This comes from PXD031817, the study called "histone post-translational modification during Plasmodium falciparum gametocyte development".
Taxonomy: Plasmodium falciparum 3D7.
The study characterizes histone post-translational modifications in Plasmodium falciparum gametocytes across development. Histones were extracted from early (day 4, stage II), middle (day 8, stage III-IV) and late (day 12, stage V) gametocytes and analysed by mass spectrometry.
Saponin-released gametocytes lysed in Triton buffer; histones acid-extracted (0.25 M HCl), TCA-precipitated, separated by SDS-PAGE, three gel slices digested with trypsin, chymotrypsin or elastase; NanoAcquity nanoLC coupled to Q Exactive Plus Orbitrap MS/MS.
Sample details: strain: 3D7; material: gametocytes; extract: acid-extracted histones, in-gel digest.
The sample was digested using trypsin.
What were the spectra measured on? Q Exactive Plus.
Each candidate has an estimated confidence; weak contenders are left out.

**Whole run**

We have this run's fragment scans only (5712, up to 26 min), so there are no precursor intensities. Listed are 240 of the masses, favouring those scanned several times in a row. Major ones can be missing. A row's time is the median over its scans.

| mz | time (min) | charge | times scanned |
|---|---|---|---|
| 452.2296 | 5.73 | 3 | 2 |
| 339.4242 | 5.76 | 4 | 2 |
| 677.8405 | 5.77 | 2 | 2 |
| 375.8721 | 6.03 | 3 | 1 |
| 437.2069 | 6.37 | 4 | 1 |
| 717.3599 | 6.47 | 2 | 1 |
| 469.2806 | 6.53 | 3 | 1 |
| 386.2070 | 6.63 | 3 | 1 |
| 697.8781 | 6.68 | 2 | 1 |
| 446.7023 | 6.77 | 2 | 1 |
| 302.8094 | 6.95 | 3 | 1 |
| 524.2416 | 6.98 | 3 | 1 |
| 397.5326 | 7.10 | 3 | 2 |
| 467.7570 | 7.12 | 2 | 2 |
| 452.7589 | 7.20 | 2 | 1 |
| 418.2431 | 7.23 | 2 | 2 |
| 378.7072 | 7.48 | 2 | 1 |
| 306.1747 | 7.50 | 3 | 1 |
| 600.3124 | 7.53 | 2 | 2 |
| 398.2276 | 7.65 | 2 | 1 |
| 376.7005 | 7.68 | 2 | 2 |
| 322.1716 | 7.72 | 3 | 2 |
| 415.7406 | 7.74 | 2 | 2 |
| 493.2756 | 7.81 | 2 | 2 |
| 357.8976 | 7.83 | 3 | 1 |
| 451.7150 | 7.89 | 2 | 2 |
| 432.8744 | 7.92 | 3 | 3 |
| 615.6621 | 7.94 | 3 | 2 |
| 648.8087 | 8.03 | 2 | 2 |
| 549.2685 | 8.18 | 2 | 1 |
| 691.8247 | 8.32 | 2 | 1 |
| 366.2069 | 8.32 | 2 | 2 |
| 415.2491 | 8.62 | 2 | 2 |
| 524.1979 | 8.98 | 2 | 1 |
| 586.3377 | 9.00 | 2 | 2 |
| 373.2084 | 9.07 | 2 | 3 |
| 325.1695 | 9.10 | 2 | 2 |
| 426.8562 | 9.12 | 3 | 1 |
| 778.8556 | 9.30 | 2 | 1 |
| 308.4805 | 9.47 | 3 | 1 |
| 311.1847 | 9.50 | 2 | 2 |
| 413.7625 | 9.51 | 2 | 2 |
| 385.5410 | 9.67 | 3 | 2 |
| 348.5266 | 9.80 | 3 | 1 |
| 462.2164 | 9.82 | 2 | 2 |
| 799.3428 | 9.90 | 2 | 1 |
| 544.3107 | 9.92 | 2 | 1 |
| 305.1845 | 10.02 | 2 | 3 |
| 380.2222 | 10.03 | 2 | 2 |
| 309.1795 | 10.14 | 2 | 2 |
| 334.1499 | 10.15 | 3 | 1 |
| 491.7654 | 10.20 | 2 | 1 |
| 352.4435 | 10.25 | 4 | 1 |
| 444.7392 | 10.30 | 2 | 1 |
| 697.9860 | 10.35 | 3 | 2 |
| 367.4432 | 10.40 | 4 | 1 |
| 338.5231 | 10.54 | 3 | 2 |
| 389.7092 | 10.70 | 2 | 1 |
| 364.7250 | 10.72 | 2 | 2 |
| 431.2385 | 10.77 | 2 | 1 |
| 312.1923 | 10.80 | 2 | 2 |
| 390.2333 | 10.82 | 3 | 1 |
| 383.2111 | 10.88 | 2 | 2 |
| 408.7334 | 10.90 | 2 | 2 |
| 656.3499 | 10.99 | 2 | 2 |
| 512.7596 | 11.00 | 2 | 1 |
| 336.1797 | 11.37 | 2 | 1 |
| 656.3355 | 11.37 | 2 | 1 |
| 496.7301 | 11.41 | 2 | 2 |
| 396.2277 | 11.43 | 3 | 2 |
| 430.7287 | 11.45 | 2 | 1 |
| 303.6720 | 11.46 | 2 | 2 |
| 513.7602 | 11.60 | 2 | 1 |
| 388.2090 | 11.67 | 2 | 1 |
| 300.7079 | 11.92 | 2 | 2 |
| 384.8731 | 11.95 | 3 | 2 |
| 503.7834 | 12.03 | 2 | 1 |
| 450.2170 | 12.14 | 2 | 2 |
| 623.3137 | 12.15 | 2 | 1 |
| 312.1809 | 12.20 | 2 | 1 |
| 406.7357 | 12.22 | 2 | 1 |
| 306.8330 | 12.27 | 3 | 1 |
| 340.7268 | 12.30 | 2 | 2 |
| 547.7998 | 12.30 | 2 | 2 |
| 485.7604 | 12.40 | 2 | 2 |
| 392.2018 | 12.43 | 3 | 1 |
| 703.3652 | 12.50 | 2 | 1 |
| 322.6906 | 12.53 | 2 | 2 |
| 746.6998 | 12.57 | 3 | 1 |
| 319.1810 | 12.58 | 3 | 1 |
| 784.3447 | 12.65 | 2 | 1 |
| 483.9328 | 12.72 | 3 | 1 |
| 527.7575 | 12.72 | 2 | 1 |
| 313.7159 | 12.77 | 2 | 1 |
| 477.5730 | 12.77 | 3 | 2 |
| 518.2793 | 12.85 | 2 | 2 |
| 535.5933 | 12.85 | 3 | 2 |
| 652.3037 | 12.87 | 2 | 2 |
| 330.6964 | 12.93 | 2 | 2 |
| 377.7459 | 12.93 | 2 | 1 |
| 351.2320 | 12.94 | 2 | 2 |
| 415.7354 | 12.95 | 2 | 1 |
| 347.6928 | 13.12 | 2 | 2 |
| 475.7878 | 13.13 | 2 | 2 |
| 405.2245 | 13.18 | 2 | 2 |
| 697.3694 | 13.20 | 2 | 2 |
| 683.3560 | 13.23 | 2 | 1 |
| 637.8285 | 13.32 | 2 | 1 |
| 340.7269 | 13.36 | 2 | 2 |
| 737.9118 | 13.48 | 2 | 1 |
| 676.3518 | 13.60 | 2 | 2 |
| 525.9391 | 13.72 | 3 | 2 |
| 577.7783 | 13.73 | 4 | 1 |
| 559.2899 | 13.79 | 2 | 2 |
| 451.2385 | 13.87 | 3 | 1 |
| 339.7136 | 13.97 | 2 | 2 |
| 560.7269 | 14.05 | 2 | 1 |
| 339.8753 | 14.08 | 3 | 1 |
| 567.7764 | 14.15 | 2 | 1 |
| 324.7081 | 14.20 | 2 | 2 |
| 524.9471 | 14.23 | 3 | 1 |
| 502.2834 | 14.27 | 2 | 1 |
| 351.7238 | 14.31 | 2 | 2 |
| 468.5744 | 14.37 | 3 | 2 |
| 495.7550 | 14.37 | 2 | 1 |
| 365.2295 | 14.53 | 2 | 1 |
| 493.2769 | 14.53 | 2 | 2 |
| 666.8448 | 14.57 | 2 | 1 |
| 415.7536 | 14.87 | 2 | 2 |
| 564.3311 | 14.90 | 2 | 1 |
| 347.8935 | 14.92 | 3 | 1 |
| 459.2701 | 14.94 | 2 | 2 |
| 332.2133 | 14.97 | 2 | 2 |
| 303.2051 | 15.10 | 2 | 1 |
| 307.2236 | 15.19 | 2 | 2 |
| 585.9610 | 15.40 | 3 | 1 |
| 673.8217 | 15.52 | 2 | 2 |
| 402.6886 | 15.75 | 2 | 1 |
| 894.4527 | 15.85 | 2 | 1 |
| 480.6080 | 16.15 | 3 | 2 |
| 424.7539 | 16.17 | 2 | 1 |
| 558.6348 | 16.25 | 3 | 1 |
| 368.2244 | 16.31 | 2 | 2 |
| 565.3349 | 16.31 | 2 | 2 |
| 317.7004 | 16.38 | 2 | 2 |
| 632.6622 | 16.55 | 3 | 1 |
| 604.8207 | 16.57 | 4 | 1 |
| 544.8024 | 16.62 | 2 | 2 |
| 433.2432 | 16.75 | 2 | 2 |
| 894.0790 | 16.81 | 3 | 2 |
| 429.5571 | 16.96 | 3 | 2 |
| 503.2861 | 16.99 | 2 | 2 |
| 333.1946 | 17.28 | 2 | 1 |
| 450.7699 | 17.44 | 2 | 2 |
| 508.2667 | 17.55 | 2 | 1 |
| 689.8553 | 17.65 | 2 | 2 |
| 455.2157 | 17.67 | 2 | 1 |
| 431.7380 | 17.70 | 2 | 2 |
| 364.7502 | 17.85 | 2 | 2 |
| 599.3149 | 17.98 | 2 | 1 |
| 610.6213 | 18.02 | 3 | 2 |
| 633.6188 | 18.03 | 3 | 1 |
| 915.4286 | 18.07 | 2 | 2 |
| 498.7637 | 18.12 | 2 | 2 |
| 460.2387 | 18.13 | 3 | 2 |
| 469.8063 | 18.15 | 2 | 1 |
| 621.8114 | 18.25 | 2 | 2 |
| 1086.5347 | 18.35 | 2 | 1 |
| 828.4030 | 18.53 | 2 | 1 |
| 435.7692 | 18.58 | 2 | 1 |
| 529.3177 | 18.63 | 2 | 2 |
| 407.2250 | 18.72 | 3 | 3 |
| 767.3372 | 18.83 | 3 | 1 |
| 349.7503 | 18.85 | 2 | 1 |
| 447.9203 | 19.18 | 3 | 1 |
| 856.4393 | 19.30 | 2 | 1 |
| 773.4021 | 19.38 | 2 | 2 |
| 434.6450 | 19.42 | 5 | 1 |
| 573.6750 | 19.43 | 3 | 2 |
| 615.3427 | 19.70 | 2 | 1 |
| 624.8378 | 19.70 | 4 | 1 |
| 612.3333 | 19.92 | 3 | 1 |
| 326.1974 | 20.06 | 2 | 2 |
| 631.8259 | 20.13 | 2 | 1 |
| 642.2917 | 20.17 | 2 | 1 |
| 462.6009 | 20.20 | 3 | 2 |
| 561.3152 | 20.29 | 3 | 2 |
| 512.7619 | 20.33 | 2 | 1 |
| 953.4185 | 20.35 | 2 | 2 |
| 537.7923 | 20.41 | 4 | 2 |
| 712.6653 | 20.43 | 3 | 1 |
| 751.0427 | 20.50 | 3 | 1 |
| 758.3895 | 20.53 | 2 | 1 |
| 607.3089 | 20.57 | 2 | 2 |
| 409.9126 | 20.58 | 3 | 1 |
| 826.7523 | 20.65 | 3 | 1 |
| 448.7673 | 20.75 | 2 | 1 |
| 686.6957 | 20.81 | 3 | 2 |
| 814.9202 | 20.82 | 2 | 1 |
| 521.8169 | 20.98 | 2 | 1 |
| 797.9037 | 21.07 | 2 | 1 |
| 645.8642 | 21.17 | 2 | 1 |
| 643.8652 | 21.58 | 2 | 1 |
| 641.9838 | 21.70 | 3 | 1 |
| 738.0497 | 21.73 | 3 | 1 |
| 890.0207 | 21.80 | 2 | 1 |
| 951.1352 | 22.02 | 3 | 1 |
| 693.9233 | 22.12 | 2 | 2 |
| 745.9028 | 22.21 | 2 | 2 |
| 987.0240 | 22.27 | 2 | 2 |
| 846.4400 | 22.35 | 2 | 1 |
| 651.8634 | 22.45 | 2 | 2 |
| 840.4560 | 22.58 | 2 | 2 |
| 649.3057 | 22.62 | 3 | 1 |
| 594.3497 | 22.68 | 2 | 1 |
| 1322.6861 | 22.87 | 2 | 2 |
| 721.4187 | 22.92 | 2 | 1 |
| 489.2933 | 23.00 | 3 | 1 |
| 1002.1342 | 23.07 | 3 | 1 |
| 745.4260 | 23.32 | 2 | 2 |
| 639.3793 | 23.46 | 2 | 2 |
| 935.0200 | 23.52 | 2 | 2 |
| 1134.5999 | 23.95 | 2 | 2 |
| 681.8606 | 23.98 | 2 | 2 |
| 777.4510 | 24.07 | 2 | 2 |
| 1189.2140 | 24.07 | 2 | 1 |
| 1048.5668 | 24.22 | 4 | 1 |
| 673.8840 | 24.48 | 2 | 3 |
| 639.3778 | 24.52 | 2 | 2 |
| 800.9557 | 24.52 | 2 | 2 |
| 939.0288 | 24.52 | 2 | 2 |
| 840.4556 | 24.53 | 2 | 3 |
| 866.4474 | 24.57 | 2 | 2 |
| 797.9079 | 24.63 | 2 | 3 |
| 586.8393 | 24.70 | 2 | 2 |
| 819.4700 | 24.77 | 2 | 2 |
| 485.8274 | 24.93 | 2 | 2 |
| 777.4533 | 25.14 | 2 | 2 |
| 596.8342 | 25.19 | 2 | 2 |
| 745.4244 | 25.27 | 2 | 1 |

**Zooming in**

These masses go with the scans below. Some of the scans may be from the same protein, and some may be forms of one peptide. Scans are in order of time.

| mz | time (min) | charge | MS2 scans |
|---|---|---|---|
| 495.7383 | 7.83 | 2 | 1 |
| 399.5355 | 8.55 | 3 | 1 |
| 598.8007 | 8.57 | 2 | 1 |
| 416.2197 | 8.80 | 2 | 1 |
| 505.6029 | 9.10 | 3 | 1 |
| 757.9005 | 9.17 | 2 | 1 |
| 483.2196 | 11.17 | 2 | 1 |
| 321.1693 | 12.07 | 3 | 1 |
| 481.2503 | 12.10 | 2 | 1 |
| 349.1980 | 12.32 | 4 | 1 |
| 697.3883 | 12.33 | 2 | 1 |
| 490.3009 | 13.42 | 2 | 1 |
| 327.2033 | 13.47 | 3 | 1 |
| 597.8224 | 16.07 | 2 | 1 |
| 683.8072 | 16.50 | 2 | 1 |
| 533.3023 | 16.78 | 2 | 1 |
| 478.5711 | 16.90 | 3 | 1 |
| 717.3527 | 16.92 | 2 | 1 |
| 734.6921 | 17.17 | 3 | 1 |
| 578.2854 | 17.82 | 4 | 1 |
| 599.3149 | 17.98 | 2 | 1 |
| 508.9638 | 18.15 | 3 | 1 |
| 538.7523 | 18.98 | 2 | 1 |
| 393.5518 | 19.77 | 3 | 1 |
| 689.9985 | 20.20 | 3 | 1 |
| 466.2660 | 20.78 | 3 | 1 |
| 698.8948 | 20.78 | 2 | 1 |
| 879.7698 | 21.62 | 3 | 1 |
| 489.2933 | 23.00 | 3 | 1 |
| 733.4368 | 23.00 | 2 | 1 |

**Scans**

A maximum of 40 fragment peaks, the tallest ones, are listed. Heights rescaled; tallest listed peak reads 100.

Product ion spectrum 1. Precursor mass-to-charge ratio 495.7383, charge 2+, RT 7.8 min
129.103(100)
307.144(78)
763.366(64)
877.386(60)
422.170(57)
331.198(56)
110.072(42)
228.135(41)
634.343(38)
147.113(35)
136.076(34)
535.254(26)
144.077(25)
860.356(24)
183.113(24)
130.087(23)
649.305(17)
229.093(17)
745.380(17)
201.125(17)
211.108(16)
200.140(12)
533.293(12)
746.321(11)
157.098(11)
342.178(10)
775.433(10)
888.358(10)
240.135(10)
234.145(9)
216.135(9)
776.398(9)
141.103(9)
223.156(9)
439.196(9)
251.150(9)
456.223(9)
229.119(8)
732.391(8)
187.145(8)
Assignment: INNNIDC(cam)K
P(correct): 99%
Peak assignments:
147.113  y1 +K
307.144  y2 +C(cam)
422.170  y3 +D
535.254  y4 +I
649.305  y5 +N
877.386  y7 +NN
439.196  y7²⁺
228.135  b2 +IN
342.178  b3 +N
456.223  b4 +N
129.103  y1-H2O
130.087  y1-NH3
746.321  y6-NH3
860.356  y7-NH3
211.108  b2-NH3
200.140  a2
201.125  ID-CO internal
229.093  NN internal
229.119  ID internal

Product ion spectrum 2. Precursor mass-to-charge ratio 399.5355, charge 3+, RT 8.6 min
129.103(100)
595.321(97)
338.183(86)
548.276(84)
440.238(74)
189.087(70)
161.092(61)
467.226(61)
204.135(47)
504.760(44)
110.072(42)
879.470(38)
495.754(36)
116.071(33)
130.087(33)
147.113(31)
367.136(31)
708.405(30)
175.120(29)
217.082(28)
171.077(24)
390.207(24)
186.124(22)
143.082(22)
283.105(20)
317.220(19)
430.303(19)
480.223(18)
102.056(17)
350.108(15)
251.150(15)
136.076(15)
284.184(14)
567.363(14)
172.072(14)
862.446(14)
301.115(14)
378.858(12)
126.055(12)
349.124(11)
Assignment: TSEGNIKEYR
P(correct): 99%
Peak assignments:
175.120  y1 +R
338.183  y2 +Y
467.226  y3 +E
595.321  y4 +K
708.405  y5 +I
879.470  y7 +GN
440.238  y7²⁺
504.760  y8²⁺ +E
548.276  y9²⁺ +S
189.087  b2 +TS
862.446  y7-NH3
495.754  y8-H2O²⁺
171.077  b2-H2O
161.092  a2
172.072  GN internal
217.082  SE internal
283.105  EGN-H2O internal
301.115  EGN internal
102.056  immonium E
136.076  immonium Y

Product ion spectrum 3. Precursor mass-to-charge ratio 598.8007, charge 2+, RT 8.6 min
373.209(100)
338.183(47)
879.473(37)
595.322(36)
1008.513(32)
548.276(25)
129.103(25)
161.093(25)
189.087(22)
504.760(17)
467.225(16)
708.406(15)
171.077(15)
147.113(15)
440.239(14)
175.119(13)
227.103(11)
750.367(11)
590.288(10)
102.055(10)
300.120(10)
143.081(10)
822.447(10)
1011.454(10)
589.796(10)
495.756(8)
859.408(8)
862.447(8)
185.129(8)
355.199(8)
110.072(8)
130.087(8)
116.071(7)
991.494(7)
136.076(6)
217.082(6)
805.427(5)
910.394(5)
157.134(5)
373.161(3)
The same neutral mass as scan 2, in a different charge state and at about the same time. The peaks in common include scan 2's y2, y3, y4, y5, y7, y7²⁺, y8²⁺ and y9²⁺.
Assignment: TSEGNIKEYR
P(correct): 99%
Peak assignments:
175.119  y1 +R
338.183  y2 +Y
467.225  y3 +E
595.322  y4 +K
708.406  y5 +I
822.447  y6 +N
879.473  y7 +G
440.239  y7²⁺
1008.513  y8 +E
504.760  y8²⁺
548.276  y9²⁺ +S
189.087  b2 +TS
805.427  y6-NH3
862.447  y7-NH3
991.494  y8-NH3
495.756  y8-H2O²⁺
171.077  b2-H2O
300.120  b3-H2O
161.093  a2
589.796  p-H2O²⁺
590.288  p-NH3²⁺
217.082  SE internal
102.055  immonium E
136.076  immonium Y

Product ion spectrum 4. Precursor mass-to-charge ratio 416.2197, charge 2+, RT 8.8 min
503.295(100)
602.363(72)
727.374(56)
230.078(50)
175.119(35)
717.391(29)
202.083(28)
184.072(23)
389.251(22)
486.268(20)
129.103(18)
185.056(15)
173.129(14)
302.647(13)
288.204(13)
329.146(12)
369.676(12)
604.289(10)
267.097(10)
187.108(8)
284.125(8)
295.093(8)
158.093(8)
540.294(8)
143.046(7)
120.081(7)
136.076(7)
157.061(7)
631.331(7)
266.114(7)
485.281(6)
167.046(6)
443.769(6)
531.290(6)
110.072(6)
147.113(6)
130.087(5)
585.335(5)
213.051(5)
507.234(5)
Assignment: NDVNTLR
P(correct): 99%
Peak assignments:
175.119  y1 +R
288.204  y2 +L
389.251  y3 +T
503.295  y4 +N
602.363  y5 +V
717.391  y6 +D
230.078  b2 +ND
329.146  b3 +V
158.093  y1-NH3
485.281  y4-H2O
486.268  y4-NH3
585.335  y5-NH3
213.051  b2-NH3
202.083  a2

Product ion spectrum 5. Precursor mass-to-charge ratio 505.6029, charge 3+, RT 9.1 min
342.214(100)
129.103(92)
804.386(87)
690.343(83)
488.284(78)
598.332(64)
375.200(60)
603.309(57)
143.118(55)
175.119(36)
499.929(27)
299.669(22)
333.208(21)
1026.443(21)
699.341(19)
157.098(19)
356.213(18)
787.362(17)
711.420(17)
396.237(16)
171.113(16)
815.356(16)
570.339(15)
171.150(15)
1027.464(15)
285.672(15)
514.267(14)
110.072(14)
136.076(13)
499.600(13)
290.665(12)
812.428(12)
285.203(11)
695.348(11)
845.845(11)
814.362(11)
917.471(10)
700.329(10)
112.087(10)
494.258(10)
Assignment: RKPSEINSDIAER
P(correct): 99%
Peak assignments:
175.119  y1 +R
375.200  y3 +AE
488.284  y4 +I
603.309  y5 +D
690.343  y6 +S
804.386  y7 +N
917.471  y8 +I
285.203  b2 +RK
598.332  b5 +PSE
299.669  b5²⁺
711.420  b6 +I
356.213  b6²⁺
514.267  b9²⁺ +NSD
787.362  y7-NH3
290.665  b5-H2O²⁺
570.339  a5
499.600  p-H2O³⁺
499.929  p-NH3³⁺
112.087  immonium R-NH3

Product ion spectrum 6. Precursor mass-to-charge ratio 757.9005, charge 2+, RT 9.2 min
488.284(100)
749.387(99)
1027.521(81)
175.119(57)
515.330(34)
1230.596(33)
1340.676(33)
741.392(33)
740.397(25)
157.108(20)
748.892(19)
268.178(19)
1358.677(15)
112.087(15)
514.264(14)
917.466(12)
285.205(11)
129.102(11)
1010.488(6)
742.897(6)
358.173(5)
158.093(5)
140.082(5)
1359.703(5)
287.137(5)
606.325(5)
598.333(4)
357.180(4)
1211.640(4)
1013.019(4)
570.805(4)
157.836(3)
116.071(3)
Same neutral mass as scan 5, in a different charge state and at about the same time. The peaks in common include that scan's b2, b5, b9²⁺, y1, y4 and y8.
Assignment: RKPSEINSDIAER
P(correct): 99%
Peak assignments:
175.119  y1 +R
488.284  y4 +IAE
917.466  y8
1230.596  y11 +PSE
1358.677  y12 +K
285.205  b2 +RK
598.333  b5 +PSE
1027.521  b9
514.264  b9²⁺
570.805  b10²⁺ +I
1211.640  b11 +A
606.325  b11²⁺
1340.676  b12 +E
157.108  y1-H2O
158.093  y1-NH3
287.137  y2-NH3
358.173  y3-NH3
268.178  b2-NH3
1010.488  b9-NH3
748.892  p-H2O²⁺
749.387  p-NH3²⁺
357.180  EIN internal
112.087  immonium R-NH3

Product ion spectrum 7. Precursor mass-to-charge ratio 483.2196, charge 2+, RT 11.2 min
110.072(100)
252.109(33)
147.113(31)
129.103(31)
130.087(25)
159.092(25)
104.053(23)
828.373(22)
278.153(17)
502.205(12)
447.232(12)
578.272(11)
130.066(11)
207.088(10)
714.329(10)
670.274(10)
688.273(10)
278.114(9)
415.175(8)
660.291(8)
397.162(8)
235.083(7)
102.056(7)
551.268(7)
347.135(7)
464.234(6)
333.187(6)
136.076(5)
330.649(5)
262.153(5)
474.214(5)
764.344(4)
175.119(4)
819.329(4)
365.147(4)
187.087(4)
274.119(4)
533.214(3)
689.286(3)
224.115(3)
Assignment: HNYSWMK
P(correct): 99%
Peak assignments:
147.113  y1 +K
278.153  y2 +M
464.234  y3 +W
551.268  y4 +S
714.329  y5 +Y
828.373  y6 +N
252.109  b2 +HN
415.175  b3 +Y
502.205  b4 +S
819.329  b6 +WM
129.103  y1-H2O
130.087  y1-NH3
235.083  b2-NH3
397.162  b3-H2O
670.274  b5-H2O
224.115  a2
474.214  p-H2O²⁺
274.119  SW internal
278.114  NY internal
347.135  NYS-H2O internal
365.147  NYS internal
104.053  immonium M
110.072  immonium H
136.076  immonium Y
159.092  immonium W

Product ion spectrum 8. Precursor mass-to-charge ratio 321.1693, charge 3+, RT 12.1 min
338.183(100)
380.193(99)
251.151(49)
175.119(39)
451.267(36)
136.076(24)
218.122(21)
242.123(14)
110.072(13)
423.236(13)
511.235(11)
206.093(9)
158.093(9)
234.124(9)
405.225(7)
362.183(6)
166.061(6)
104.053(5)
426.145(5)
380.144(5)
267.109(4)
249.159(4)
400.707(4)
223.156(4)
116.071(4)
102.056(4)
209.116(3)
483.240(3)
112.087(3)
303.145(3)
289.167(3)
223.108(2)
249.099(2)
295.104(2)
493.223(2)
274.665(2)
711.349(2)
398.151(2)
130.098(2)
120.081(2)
Assignment: LHEMLYR
P(correct): 99%
Peak assignments:
175.119  y1 +R
338.183  y2 +Y
451.267  y3 +L
711.349  y5 +EM
251.151  b2 +LH
380.193  b3 +E
511.235  b4 +M
158.093  y1-NH3
362.183  b3-H2O
493.223  b4-H2O
223.156  a2
483.240  a4
249.099  HE-H2O internal
267.109  HE internal
398.151  HEM internal
102.056  immonium E
104.053  immonium M
110.072  immonium H
112.087  immonium R-NH3
136.076  immonium Y

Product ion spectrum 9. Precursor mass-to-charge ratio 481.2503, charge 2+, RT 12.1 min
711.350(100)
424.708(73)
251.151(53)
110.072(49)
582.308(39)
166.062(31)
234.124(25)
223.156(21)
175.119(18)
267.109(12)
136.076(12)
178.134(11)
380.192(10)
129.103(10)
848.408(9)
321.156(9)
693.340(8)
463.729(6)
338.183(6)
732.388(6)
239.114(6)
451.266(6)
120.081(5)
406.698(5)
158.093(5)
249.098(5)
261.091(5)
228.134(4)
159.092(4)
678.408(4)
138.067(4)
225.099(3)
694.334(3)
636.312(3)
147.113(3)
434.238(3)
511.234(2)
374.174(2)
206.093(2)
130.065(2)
Same neutral mass as scan 8, in a different charge state and at about the same time. Shared peaks include scan 8's b2, b3, b4, y1, y2, y3 and y5.
Assignment: LHEMLYR
P(correct): 99%
Peak assignments:
175.119  y1 +R
338.183  y2 +Y
451.266  y3 +L
582.308  y4 +M
711.350  y5 +E
848.408  y6 +H
424.708  y6²⁺
251.151  b2 +LH
380.192  b3 +E
511.234  b4 +M
158.093  y1-NH3
321.156  y2-NH3
434.238  y3-NH3
693.340  y5-H2O
223.156  a2
239.114  HE-CO internal
249.098  HE-H2O internal
261.091  EM internal
267.109  HE internal
374.174  EML internal
110.072  immonium H
136.076  immonium Y

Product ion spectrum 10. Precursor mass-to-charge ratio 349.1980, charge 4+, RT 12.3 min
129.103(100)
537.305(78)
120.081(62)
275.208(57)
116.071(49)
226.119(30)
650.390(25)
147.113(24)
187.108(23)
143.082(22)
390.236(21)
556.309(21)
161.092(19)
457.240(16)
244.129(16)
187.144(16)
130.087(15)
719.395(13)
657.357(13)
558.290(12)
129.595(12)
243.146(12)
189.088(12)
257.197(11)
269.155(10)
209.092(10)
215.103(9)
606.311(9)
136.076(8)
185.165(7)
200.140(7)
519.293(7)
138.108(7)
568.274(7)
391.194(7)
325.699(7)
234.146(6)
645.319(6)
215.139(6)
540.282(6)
Assignment: STNKVDVIFDKK
P(correct): 99%
Peak assignments:
147.113  y1 +K
275.208  y2 +K
138.108  y2²⁺
390.236  y3 +D
537.305  y4 +F
269.155  y4²⁺
650.390  y5 +I
325.699  y5²⁺
189.088  b2 +ST
645.319  b6
129.103  y1-H2O
130.087  y1-NH3
257.197  y2-H2O
129.595  y2-NH3²⁺
187.108  y3-NH3²⁺
519.293  y4-H2O
161.092  a2
215.103  VD internal
243.146  NK internal
244.129  DK internal
457.240  NKVD internal
120.081  immonium F

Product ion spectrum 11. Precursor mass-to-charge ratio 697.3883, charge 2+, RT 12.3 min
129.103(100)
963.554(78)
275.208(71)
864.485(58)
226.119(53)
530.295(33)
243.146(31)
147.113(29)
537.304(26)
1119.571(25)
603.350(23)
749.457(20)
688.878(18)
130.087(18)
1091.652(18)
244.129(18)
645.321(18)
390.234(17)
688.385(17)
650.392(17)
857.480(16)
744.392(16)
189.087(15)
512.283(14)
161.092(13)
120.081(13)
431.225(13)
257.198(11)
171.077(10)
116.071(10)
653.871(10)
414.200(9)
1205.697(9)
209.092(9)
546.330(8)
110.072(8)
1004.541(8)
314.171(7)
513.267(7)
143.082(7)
Same neutral mass as scan 10, in a different charge state and at about the same time. The peaks in common include that scan's b2, b6, y1, y2, y3, y4 and y5.
Assignment: STNKVDVIFDKK
P(correct): 99%
Peak assignments:
147.113  y1 +K
275.208  y2 +K
390.234  y3 +D
537.304  y4 +F
650.392  y5 +I
749.457  y6 +V
864.485  y7 +D
963.554  y8 +V
1091.652  y9 +K
546.330  y9²⁺
1205.697  y10 +N
603.350  y10²⁺
653.871  y11²⁺ +T
189.087  b2 +ST
431.225  b4 +NK
530.295  b5 +V
645.321  b6 +D
744.392  b7 +V
857.480  b8 +I
1004.541  b9 +F
1119.571  b10 +D
129.103  y1-H2O
130.087  y1-NH3
257.198  y2-H2O
171.077  b2-H2O
414.200  b4-NH3
512.283  b5-H2O
513.267  b5-NH3
161.092  a2
688.385  p-H2O²⁺
688.878  p-NH3²⁺
243.146  NK internal
244.129  DK internal
314.171  VDV internal
120.081  immonium F

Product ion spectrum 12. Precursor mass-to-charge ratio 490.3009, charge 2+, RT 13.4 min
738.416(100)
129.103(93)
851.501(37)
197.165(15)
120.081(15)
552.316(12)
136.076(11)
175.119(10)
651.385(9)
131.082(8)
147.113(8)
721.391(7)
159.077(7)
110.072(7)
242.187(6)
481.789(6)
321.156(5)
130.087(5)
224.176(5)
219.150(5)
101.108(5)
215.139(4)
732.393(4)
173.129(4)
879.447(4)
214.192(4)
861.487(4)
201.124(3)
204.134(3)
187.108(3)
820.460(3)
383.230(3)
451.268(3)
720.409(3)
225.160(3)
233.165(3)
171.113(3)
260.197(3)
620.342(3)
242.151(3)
Assignment: KISVTIYR
P(correct): 99%
Peak assignments:
175.119  y1 +R
451.268  y3 +IY
552.316  y4 +T
651.385  y5 +V
738.416  y6 +S
851.501  y7 +I
242.187  b2 +KI
321.156  y2-NH3
720.409  y6-H2O
721.391  y6-NH3
224.176  b2-H2O
225.160  b2-NH3
101.108  a1
214.192  a2
481.789  p-NH3²⁺
173.129  IS-CO internal
187.108  SV internal
201.124  IS internal
215.139  TI internal
136.076  immonium Y

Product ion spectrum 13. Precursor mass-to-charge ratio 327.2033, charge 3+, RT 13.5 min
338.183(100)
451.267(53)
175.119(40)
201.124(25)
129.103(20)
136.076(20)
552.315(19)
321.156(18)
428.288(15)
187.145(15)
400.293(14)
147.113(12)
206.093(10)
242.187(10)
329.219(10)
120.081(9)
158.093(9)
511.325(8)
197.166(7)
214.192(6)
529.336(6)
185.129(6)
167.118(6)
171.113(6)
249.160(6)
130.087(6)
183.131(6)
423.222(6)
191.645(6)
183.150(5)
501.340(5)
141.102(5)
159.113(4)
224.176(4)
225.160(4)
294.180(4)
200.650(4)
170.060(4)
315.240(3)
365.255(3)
The same neutral mass as scan 12, in a different charge state and at about the same time. The peaks in common include that scan's b2, y1, y3 and y4.
Assignment: KISVTIYR
P(correct): 99%
Peak assignments:
175.119  y1 +R
338.183  y2 +Y
451.267  y3 +I
552.315  y4 +T
242.187  b2 +KI
329.219  b3 +S
428.288  b4 +V
529.336  b5 +T
158.093  y1-NH3
321.156  y2-NH3
224.176  b2-H2O
225.160  b2-NH3
511.325  b5-H2O
214.192  a2
400.293  a4
501.340  a5
201.124  IS internal
136.076  immonium Y

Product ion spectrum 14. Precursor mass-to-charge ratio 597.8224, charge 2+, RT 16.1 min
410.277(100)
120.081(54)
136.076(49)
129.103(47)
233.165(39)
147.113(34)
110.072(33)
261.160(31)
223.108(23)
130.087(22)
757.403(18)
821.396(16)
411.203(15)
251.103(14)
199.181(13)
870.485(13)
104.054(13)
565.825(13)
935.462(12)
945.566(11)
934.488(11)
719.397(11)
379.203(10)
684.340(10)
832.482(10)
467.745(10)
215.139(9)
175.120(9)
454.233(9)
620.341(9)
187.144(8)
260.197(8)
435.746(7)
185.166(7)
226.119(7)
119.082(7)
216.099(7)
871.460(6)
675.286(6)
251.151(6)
Assignment: FLIHM(ox)NYIK
P(correct): 99%
Peak assignments:
147.113  y1 +K
260.197  y2 +I
684.340  y5 +M(ox)NY
821.396  y6 +H
411.203  y6²⁺
934.488  y7 +I
467.745  y7²⁺
261.160  b2 +FL
129.103  y1-H2O
130.087  y1-NH3
620.341  y5-CH4SO
757.403  y6-CH4SO
379.203  y6-CH4SO²⁺
870.485  y7-CH4SO
435.746  y7-CH4SO²⁺
233.165  a2
565.825  p-CH4SO²⁺
251.151  IH internal
104.054  immonium M
110.072  immonium H
120.081  immonium F
136.076  immonium Y

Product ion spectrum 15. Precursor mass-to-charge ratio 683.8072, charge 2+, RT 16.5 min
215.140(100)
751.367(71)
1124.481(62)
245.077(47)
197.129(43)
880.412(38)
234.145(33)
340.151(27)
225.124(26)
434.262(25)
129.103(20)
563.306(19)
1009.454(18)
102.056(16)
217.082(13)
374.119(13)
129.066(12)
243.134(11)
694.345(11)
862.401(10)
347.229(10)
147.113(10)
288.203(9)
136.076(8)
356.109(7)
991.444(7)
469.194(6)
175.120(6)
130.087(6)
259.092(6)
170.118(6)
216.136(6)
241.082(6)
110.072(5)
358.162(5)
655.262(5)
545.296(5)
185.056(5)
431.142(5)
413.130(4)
Assignment: EIDEEGMESISK
P(correct): 99%
Peak assignments:
147.113  y1 +K
234.145  y2 +S
347.229  y3 +I
434.262  y4 +S
563.306  y5 +E
694.345  y6 +M
751.367  y7 +G
880.412  y8 +E
1009.454  y9 +E
1124.481  y10 +D
243.134  b2 +EI
358.162  b3 +D
129.103  y1-H2O
130.087  y1-NH3
216.136  y2-H2O
545.296  y5-H2O
862.401  y8-H2O
991.444  y9-H2O
225.124  b2-H2O
340.151  b3-H2O
469.194  b4-H2O
655.262  b6-H2O
102.056  a1
215.140  a2
217.082  ES internal
241.082  EE-H2O internal
245.077  DE internal
259.092  EE internal
356.109  DEE-H2O internal
374.119  DEE internal
431.142  DEEG internal

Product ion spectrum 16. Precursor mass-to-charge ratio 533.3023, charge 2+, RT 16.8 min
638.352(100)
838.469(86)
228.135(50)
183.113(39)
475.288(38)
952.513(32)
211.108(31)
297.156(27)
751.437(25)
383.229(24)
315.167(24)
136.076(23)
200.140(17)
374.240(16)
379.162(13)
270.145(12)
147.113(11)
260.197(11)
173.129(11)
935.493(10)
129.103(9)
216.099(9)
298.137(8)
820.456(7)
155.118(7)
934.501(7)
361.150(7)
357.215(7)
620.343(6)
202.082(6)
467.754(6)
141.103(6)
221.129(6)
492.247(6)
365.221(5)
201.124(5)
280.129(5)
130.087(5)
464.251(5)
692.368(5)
Assignment: LNSLYTNLK
P(correct): 99%
Peak assignments:
147.113  y1 +K
260.197  y2 +L
374.240  y3 +N
475.288  y4 +T
638.352  y5 +Y
751.437  y6 +L
838.469  y7 +S
952.513  y8 +N
228.135  b2 +LN
315.167  b3 +S
692.368  b6 +LYT
129.103  y1-H2O
130.087  y1-NH3
357.215  y3-NH3
620.343  y5-H2O
820.456  y7-H2O
934.501  y8-H2O
935.493  y8-NH3
467.754  y8-H2O²⁺
211.108  b2-NH3
297.156  b3-H2O
298.137  b3-NH3
200.140  a2
173.129  SL-CO internal
183.113  SL-H2O internal
201.124  SL internal
202.082  NS internal
216.099  TN internal
361.150  YTN-H2O internal
379.162  YTN internal
492.247  LYTN internal
136.076  immonium Y

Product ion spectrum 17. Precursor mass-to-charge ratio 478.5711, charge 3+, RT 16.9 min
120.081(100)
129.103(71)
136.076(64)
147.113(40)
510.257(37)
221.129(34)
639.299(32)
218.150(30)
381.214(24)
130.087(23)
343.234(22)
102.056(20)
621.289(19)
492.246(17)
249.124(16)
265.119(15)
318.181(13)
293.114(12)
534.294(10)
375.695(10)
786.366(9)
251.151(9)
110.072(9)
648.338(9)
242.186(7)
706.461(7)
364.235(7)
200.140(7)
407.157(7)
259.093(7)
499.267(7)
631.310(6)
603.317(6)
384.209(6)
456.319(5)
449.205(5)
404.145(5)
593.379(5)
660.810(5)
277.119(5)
Assignment: LKYENFEEYAK
P(correct): 99%
Peak assignments:
147.113  y1 +K
218.150  y2 +A
381.214  y3 +Y
510.257  y4 +E
639.299  y5 +E
786.366  y6 +F
660.810  y10²⁺
242.186  b2 +LK
534.294  b4 +YE
648.338  b5 +N
129.103  y1-H2O
130.087  y1-NH3
200.140  y2-H2O
492.246  y4-H2O
621.289  y5-H2O
631.310  b5-NH3
249.124  FE-CO internal
259.093  EE internal
265.119  YE-CO internal
277.119  FE internal
293.114  YE internal
407.157  YEN internal
102.056  immonium E
120.081  immonium F
136.076  immonium Y

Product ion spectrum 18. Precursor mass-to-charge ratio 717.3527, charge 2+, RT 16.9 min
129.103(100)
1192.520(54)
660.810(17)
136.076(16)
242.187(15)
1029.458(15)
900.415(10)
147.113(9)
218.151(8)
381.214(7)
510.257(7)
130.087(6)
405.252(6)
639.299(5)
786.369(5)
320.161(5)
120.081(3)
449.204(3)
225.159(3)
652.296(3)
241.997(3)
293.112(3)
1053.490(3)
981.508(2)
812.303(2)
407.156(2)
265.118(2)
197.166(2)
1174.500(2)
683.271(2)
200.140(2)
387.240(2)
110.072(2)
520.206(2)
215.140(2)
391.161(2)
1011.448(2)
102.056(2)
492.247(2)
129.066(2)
Same neutral mass as scan 17, at another charge and at about the same time. The peaks in common include scan 17's b2, y1, y2, y3, y4, y5, y6 and y10²⁺.
Assignment: LKYENFEEYAK
P(correct): 99%
Peak assignments:
147.113  y1 +K
218.151  y2 +A
381.214  y3 +Y
510.257  y4 +E
639.299  y5 +E
786.369  y6 +F
900.415  y7 +N
1029.458  y8 +E
1192.520  y9 +Y
660.810  y10²⁺ +K
242.187  b2 +LK
405.252  b3 +Y
1053.490  b8
129.103  y1-H2O
130.087  y1-NH3
200.140  y2-H2O
492.247  y4-H2O
1011.448  y8-H2O
1174.500  y9-H2O
652.296  y10-NH3²⁺
225.159  b2-NH3
387.240  b3-H2O
265.118  YE-CO internal
293.112  YE internal
391.161  ENF internal
407.156  YEN internal
520.206  ENFE internal
102.056  immonium E
120.081  immonium F
136.076  immonium Y

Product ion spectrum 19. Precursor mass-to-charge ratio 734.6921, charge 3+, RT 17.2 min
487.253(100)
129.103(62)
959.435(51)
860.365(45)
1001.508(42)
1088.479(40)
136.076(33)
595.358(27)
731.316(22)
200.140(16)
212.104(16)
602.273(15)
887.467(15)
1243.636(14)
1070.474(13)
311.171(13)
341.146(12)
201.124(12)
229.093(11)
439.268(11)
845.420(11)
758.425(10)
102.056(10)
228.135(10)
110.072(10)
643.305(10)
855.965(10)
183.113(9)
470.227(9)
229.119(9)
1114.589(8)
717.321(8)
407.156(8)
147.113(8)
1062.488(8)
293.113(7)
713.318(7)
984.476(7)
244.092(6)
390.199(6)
Assignment: GVKPNVYENIEVEEDPNEK
P(correct): 99%
Peak assignments:
147.113  y1 +K
390.199  y3 +NE
487.253  y4 +P
731.316  y6 +ED
860.365  y7 +E
959.435  y8 +V
1088.479  y9 +E
595.358  b6
758.425  b7 +Y
887.467  b8 +E
1001.508  b9 +N
1114.589  b10 +I
1243.636  b11 +E
470.227  y4-NH3
713.318  y6-H2O
1070.474  y9-H2O
183.113  b4-NH3²⁺
984.476  b9-NH3
129.103  a2
200.140  NI-CO internal
201.124  EV-CO internal
212.104  PN internal
228.135  NI internal
229.119  EV internal
244.092  EN internal
293.113  YE internal
311.171  PNV internal
341.146  PNE internal
407.156  YEN internal
439.268  VKPN internal
717.321  PNVYEN internal
102.056  immonium E
136.076  immonium Y

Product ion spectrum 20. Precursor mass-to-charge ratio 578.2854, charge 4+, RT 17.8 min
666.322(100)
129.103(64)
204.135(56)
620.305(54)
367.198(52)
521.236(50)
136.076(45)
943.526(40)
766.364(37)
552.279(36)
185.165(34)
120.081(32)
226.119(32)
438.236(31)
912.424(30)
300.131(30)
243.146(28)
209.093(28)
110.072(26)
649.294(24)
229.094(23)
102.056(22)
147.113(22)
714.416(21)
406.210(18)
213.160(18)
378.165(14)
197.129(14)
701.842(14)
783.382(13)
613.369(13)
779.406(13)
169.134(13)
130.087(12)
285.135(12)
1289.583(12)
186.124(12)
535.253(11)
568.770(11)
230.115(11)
Assignment: NKYDVPVFHSTNELNNAYGK
P(correct): 99%
Peak assignments:
147.113  y1 +K
204.135  y2 +G
367.198  y3 +Y
438.236  y4 +A
552.279  y5 +N
666.322  y6 +N
779.406  y7 +L
243.146  b2 +NK
406.210  b3 +Y
521.236  b4 +D
620.305  b5 +V
701.842  b12²⁺
766.364  b13²⁺ +E
129.103  y1-H2O
130.087  y1-NH3
186.124  y2-H2O
535.253  y5-NH3
649.294  y6-NH3
226.119  b2-NH3
169.134  VP-CO internal
197.129  VP internal
229.094  NN internal
285.135  FH internal
300.131  NNA internal
378.165  YDV internal
102.056  immonium E
110.072  immonium H
120.081  immonium F
136.076  immonium Y

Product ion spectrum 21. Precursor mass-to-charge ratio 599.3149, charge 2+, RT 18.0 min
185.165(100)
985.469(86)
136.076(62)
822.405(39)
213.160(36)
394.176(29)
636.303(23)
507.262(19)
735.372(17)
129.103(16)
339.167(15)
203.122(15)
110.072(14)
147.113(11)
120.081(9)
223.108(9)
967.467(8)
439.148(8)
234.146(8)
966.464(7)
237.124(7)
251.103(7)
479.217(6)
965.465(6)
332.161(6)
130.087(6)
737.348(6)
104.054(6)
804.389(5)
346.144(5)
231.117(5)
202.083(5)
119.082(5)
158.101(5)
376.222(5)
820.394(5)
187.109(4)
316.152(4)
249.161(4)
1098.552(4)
Assignment: VIYSVEIC(cam)SK
P(correct): 99%
Peak assignments:
147.113  y1 +K
234.146  y2 +S
394.176  y3 +C(cam)
507.262  y4 +I
636.303  y5 +E
735.372  y6 +V
822.405  y7 +S
985.469  y8 +Y
1098.552  y9 +I
213.160  b2 +VI
376.222  b3 +Y
129.103  y1-H2O
130.087  y1-NH3
804.389  y7-H2O
185.165  a2
187.109  SV internal
223.108  YS-CO internal
251.103  YS internal
316.152  SVE internal
479.217  YSVE internal
136.076  immonium Y

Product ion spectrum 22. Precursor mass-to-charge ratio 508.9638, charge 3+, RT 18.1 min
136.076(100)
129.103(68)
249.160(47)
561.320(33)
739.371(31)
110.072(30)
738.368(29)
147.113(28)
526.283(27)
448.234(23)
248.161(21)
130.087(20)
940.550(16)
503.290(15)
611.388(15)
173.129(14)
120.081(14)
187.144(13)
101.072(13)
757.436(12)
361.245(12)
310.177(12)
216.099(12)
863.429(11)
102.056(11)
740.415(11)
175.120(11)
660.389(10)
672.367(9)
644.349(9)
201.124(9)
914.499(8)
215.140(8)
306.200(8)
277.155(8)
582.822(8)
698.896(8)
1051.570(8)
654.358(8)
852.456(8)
Assignment: KNTLQSLEHIITK
P(correct): 99%
Peak assignments:
147.113  y1 +K
248.161  y2 +T
361.245  y3 +I
611.388  y5 +HI
306.200  y5²⁺
940.550  y8 +SLE
698.896  y12²⁺
672.367  b6
914.499  b8 +LE
1051.570  b9 +H
526.283  b9²⁺
582.822  b10²⁺ +I
129.103  y1-H2O
130.087  y1-NH3
654.358  b6-H2O
503.290  p-NH3³⁺
101.072  immonium Q
102.056  immonium E
110.072  immonium H

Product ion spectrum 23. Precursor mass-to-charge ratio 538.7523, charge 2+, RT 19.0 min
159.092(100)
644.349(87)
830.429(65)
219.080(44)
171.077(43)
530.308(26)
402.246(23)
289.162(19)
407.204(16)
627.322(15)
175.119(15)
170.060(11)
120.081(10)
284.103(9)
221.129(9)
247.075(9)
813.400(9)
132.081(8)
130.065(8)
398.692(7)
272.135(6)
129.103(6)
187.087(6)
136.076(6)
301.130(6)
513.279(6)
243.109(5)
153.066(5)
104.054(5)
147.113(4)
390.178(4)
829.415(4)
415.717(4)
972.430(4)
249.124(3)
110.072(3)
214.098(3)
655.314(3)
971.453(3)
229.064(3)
Assignment: DMWNQINR
P(correct): 99%
Peak assignments:
175.119  y1 +R
289.162  y2 +N
402.246  y3 +I
530.308  y4 +Q
644.349  y5 +N
830.429  y6 +W
415.717  y6²⁺
247.075  b2 +DM
272.135  y2-NH3
513.279  y4-NH3
627.322  y5-NH3
813.400  y6-NH3
407.204  y6-NH3²⁺
229.064  b2-H2O
219.080  a2
243.109  NQ internal
301.130  WN internal
104.054  immonium M
159.092  immonium W

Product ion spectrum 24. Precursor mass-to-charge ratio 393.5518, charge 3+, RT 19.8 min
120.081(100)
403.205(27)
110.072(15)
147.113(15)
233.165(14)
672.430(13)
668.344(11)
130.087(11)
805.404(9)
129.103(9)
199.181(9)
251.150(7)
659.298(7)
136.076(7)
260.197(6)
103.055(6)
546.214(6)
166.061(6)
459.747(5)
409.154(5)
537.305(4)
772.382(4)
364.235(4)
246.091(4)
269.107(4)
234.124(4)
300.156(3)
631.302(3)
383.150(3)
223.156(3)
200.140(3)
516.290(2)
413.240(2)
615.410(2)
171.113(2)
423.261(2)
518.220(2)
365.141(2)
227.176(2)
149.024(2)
Against scan 14, the neutral mass is about 16.00 Da lighter. Shared peaks include scan 14's y1 and y2. Moved by the same mass, divided by the ion's charge: that scan's y5 to 668.344, y6 to 805.404, y6²⁺ to 403.205, y7²⁺ to 459.747.
Assignment: FLIHMNYIK
P(correct): 99%
Peak assignments:
147.113  y1 +K
260.197  y2 +I
423.261  y3 +Y
537.305  y4 +N
668.344  y5 +M
805.404  y6 +H
403.205  y6²⁺
459.747  y7²⁺ +I
516.290  y8²⁺ +L
129.103  y1-H2O
130.087  y1-NH3
233.165  a2
199.181  LI-CO internal
223.156  IH-CO internal
227.176  LI internal
246.091  MN internal
251.150  IH internal
269.107  HM internal
364.235  LIH internal
383.150  HMN internal
409.154  MNY internal
546.214  HMNY internal
110.072  immonium H
120.081  immonium F
136.076  immonium Y

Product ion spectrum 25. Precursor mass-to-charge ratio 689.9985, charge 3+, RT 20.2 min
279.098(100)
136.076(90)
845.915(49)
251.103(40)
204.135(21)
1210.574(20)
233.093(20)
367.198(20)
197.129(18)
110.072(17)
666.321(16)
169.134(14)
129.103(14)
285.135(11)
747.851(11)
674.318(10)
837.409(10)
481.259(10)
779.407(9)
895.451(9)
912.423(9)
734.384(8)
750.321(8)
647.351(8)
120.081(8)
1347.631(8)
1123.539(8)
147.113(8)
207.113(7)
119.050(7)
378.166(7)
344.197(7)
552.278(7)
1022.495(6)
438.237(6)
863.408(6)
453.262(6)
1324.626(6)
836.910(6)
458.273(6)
Against scan 20, the neutral mass is about 242.14 Da lighter. Recurring here: that scan's y1, y2, y3, y4, y5, y6 and y7. Moved by the same mass: that scan's b4 to 279.098 (b2 here), b5 to 378.166 (b3 here).
Assignment: YDVPVFHSTNELNNAYGK
P(correct): 99%
Peak assignments:
147.113  y1 +K
204.135  y2 +G
367.198  y3 +Y
438.237  y4 +A
552.278  y5 +N
666.321  y6 +N
779.407  y7 +L
1022.495  y9 +NE
1123.539  y10 +T
1210.574  y11 +S
1347.631  y12 +H
674.318  y12²⁺
747.851  y13²⁺ +F
845.915  y15²⁺ +PV
895.451  y16²⁺ +V
279.098  b2 +YD
378.166  b3 +V
129.103  y1-H2O
836.910  y15-H2O²⁺
837.409  y15-NH3²⁺
251.103  a2
169.134  VP-CO internal
197.129  VP internal
285.135  FH internal
344.197  PVF internal
481.259  PVFH internal
110.072  immonium H
120.081  immonium F
136.076  immonium Y

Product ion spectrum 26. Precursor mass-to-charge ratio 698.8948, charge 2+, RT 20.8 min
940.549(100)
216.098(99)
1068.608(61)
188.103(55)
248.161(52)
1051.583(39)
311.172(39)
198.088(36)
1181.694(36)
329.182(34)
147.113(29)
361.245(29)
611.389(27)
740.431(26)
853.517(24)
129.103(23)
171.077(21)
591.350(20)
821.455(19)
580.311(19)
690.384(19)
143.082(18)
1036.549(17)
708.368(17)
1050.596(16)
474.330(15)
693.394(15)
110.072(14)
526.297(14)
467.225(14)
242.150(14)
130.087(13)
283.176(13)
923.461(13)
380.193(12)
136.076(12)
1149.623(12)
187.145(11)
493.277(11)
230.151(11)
Relative to scan 22, this peptide measures about 128.09 Da lighter. Recurring here: that scan's y1, y2, y3, y5 and y8. Shifted by that mass: scan 22's b9 to 923.461 (b8 here).
Assignment: NTLQSLEHIITK
P(correct): 99%
Peak assignments:
147.113  y1 +K
248.161  y2 +T
361.245  y3 +I
474.330  y4 +I
611.389  y5 +H
740.431  y6 +E
853.517  y7 +L
940.549  y8 +S
1068.608  y9 +Q
1181.694  y10 +L
591.350  y10²⁺
216.098  b2 +NT
329.182  b3 +L
923.461  b8
1036.549  b9 +I
1149.623  b10 +I
129.103  y1-H2O
130.087  y1-NH3
230.151  y2-H2O
1050.596  y9-H2O
1051.583  y9-NH3
526.297  y9-NH3²⁺
198.088  b2-H2O
311.172  b3-H2O
188.103  a2
690.384  p-NH3²⁺
242.150  LQ internal
380.193  LEH internal
467.225  SLEH internal
493.277  LEHI internal
110.072  immonium H

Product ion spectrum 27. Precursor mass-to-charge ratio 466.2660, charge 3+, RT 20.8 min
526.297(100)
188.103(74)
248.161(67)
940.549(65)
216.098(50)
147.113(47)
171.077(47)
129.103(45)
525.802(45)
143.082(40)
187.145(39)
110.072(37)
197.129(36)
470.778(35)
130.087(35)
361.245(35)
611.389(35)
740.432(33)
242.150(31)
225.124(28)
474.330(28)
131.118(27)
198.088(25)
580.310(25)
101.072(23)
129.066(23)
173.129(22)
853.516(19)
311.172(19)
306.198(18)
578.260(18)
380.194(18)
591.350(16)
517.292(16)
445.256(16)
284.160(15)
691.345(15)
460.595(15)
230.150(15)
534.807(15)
Same neutral mass as scan 26, at another charge and at about the same time. Shared peaks include that scan's y2, y3, y4, y5, y6, y7, y8 and y10²⁺.
Assignment: NTLQSLEHIITK
P(correct): 99%
Peak assignments:
147.113  y1 +K
248.161  y2 +T
361.245  y3 +I
474.330  y4 +I
611.389  y5 +H
306.198  y5²⁺
740.432  y6 +E
853.516  y7 +L
940.549  y8 +S
470.778  y8²⁺
534.807  y9²⁺ +Q
591.350  y10²⁺ +L
216.098  b2 +NT
129.103  y1-H2O
130.087  y1-NH3
230.150  y2-H2O
525.802  y9-H2O²⁺
526.297  y9-NH3²⁺
198.088  b2-H2O
311.172  b3-H2O
188.103  a2
460.595  p-NH3³⁺
242.150  LQ internal
380.194  LEH internal
101.072  immonium Q
110.072  immonium H

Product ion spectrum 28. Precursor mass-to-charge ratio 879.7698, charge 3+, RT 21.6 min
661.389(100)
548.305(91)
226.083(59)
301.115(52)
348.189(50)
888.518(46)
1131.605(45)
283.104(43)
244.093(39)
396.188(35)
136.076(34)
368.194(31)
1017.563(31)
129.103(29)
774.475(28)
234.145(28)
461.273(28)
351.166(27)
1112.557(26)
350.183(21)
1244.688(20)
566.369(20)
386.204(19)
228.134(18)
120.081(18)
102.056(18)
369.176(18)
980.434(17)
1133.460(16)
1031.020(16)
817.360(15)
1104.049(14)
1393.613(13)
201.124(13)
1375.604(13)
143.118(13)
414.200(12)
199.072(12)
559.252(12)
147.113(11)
Assignment: ENGLYTDDKDLELNENILSLNSK
P(correct): 99%
Peak assignments:
147.113  y1 +K
234.145  y2 +S
348.189  y3 +N
461.273  y4 +L
548.305  y5 +S
661.389  y6 +L
774.475  y7 +I
888.518  y8 +N
1017.563  y9 +E
1131.605  y10 +N
1244.688  y11 +L
1031.020  y18²⁺
1112.557  y19²⁺ +Y
244.093  b2 +EN
301.115  b3 +G
414.200  b4 +L
1393.613  b12
129.103  y1-H2O
1104.049  y19-NH3²⁺
226.083  b2-H2O
283.104  b3-H2O
396.188  b4-H2O
559.252  b5-H2O
1375.604  b12-H2O
102.056  a1
386.204  a4
201.124  LS internal
228.134  LN internal
136.076  immonium Y

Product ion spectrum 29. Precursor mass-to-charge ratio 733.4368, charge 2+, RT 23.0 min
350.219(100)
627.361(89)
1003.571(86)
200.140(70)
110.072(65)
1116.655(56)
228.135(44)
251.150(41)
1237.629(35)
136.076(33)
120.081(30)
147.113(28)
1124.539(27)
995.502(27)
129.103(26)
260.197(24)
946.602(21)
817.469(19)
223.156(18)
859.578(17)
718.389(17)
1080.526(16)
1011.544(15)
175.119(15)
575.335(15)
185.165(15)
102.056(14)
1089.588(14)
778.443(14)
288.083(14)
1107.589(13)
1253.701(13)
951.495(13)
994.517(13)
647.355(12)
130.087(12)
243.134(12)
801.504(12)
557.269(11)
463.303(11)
Assignment: VLHLSDIISEVLK
P(correct): 99%
Peak assignments:
147.113  y1 +K
260.197  y2 +L
575.335  y5 +SEV
801.504  y7 +II
1003.571  y9 +SD
1116.655  y10 +L
1253.701  y11 +H
627.361  y11²⁺
350.219  b3 +VLH
463.303  b4 +L
778.443  b7 +SDI
1107.589  b10 +ISE
129.103  y1-H2O
130.087  y1-NH3
647.355  b6-H2O
1089.588  b10-H2O
185.165  a2
223.156  LH-CO internal
251.150  LH internal
102.056  immonium E
110.072  immonium H

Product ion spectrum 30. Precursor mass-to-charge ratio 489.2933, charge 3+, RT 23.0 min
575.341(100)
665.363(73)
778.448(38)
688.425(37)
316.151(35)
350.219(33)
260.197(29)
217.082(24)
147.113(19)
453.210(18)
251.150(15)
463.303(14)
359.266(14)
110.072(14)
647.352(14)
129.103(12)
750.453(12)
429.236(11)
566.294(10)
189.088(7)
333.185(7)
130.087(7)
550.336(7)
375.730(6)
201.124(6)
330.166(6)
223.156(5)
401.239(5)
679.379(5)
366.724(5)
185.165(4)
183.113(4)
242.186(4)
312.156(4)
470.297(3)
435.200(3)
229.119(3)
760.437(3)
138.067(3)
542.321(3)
Same neutral mass as scan 29, at another charge and at about the same time. Recurring here: that scan's b3, b4, b7, y1, y2 and y5.
Assignment: VLHLSDIISEVLK
P(correct): 99%
Peak assignments:
147.113  y1 +K
260.197  y2 +L
359.266  y3 +V
575.341  y5 +SE
688.425  y6 +I
350.219  b3 +VLH
463.303  b4 +L
550.336  b5 +S
665.363  b6 +D
333.185  b6²⁺
778.448  b7 +I
129.103  y1-H2O
130.087  y1-NH3
242.186  y2-H2O
470.297  y4-H2O
647.352  b6-H2O
760.437  b7-H2O
185.165  a2
750.453  a7
183.113  LS-H2O internal
189.088  SE-CO internal
201.124  LS internal
217.082  SE internal
223.156  LH-CO internal
229.119  DI internal
251.150  LH internal
312.156  ISE-H2O internal
316.151  LSD internal
330.166  ISE internal
429.236  LSDI internal
453.210  HLSD internal
110.072  immonium H

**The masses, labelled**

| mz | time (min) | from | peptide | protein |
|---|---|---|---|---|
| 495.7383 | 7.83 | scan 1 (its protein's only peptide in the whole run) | INNNIDC(cam)K | Mitochondrial import receptor subunit TOM40, putative (C6KT11) (rests on one peptide) |
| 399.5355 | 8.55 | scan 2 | TSEGNIKEYR | Plasmodium RESA N-terminal domain-containing protein (Q8IIX5) |
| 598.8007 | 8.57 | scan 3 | TSEGNIKEYR | Plasmodium RESA N-terminal domain-containing protein (Q8IIX5) |
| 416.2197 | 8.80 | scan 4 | NDVNTLR | Plasmodium RESA N-terminal domain-containing protein (Q8IIX5) |
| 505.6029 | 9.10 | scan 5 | RKPSEINSDIAER | Plasmodium RESA N-terminal domain-containing protein (Q8IIX5) |
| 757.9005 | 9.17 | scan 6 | RKPSEINSDIAER | Plasmodium RESA N-terminal domain-containing protein (Q8IIX5) |
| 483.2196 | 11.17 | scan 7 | HNYSWMK | Plasmodium RESA N-terminal domain-containing protein (Q8IIX5) |
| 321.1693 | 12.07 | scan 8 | LHEMLYR | Plasmodium RESA N-terminal domain-containing protein (Q8IIX5) |
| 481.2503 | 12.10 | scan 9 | LHEMLYR | Plasmodium RESA N-terminal domain-containing protein (Q8IIX5) |
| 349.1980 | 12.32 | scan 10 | STNKVDVIFDKK | Plasmodium RESA N-terminal domain-containing protein (Q8IIX5) |
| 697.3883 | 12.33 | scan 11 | STNKVDVIFDKK | Plasmodium RESA N-terminal domain-containing protein (Q8IIX5) |
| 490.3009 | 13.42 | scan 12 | KISVTIYR | Plasmodium RESA N-terminal domain-containing protein (Q8IIX5) |
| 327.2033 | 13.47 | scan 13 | KISVTIYR | Plasmodium RESA N-terminal domain-containing protein (Q8IIX5) |
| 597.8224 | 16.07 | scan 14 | FLIHM(ox)NYIK | Plasmodium RESA N-terminal domain-containing protein (Q8IIX5) |
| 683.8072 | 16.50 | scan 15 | EIDEEGMESISK | Plasmodium RESA N-terminal domain-containing protein (Q8IIX5) |
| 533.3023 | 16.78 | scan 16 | LNSLYTNLK | Plasmodium RESA N-terminal domain-containing protein (Q8IIX5) |
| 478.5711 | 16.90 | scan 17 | LKYENFEEYAK | Plasmodium RESA N-terminal domain-containing protein (Q8IIX5) |
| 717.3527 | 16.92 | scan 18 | LKYENFEEYAK | Plasmodium RESA N-terminal domain-containing protein (Q8IIX5) |
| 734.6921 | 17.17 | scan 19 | GVKPNVYENIEVEEDPNEK | Plasmodium RESA N-terminal domain-containing protein (Q8IIX5) |
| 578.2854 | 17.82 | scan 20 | NKYDVPVFHSTNELNNAYGK | Plasmodium RESA N-terminal domain-containing protein (Q8IIX5) |
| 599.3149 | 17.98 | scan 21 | VIYSVEIC(cam)SK | Plasmodium RESA N-terminal domain-containing protein (Q8IIX5) |
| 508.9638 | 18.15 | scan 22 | KNTLQSLEHIITK | Plasmodium RESA N-terminal domain-containing protein (Q8IIX5) |
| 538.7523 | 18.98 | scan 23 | DMWNQINR | Plasmodium RESA N-terminal domain-containing protein (Q8IIX5) |
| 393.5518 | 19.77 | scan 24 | FLIHMNYIK | Plasmodium RESA N-terminal domain-containing protein (Q8IIX5) |
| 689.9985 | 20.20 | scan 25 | YDVPVFHSTNELNNAYGK | Plasmodium RESA N-terminal domain-containing protein (Q8IIX5) |
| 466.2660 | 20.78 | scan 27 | NTLQSLEHIITK | Plasmodium RESA N-terminal domain-containing protein (Q8IIX5) |
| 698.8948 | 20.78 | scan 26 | NTLQSLEHIITK | Plasmodium RESA N-terminal domain-containing protein (Q8IIX5) |
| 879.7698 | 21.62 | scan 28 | ENGLYTDDKDLELNENILSLNSK | Plasmodium RESA N-terminal domain-containing protein (Q8IIX5) |
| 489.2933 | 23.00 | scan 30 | VLHLSDIISEVLK | Plasmodium RESA N-terminal domain-containing protein (Q8IIX5) |
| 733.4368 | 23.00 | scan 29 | VLHLSDIISEVLK | Plasmodium RESA N-terminal domain-containing protein (Q8IIX5) |

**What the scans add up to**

- Scans 2, 3, 4, 5, 6, 7, 8, 9, 10, 11, 12, 13, 14, 15, 16, 17, 18, 19, 20, 21, 22, 23, 24, 25, 26, 27, 28, 29 and 30: 20 peptides of Plasmodium RESA N-terminal domain-containing protein (PF3D7_1102500, Q8IIX5). These scans cover residues 101-113, 124-164, 228-238, 243-255, 306-317, 402-408, 428-450, 452-466, 471-516, 529-538, 553-565 and 594-600 of its 624 residues.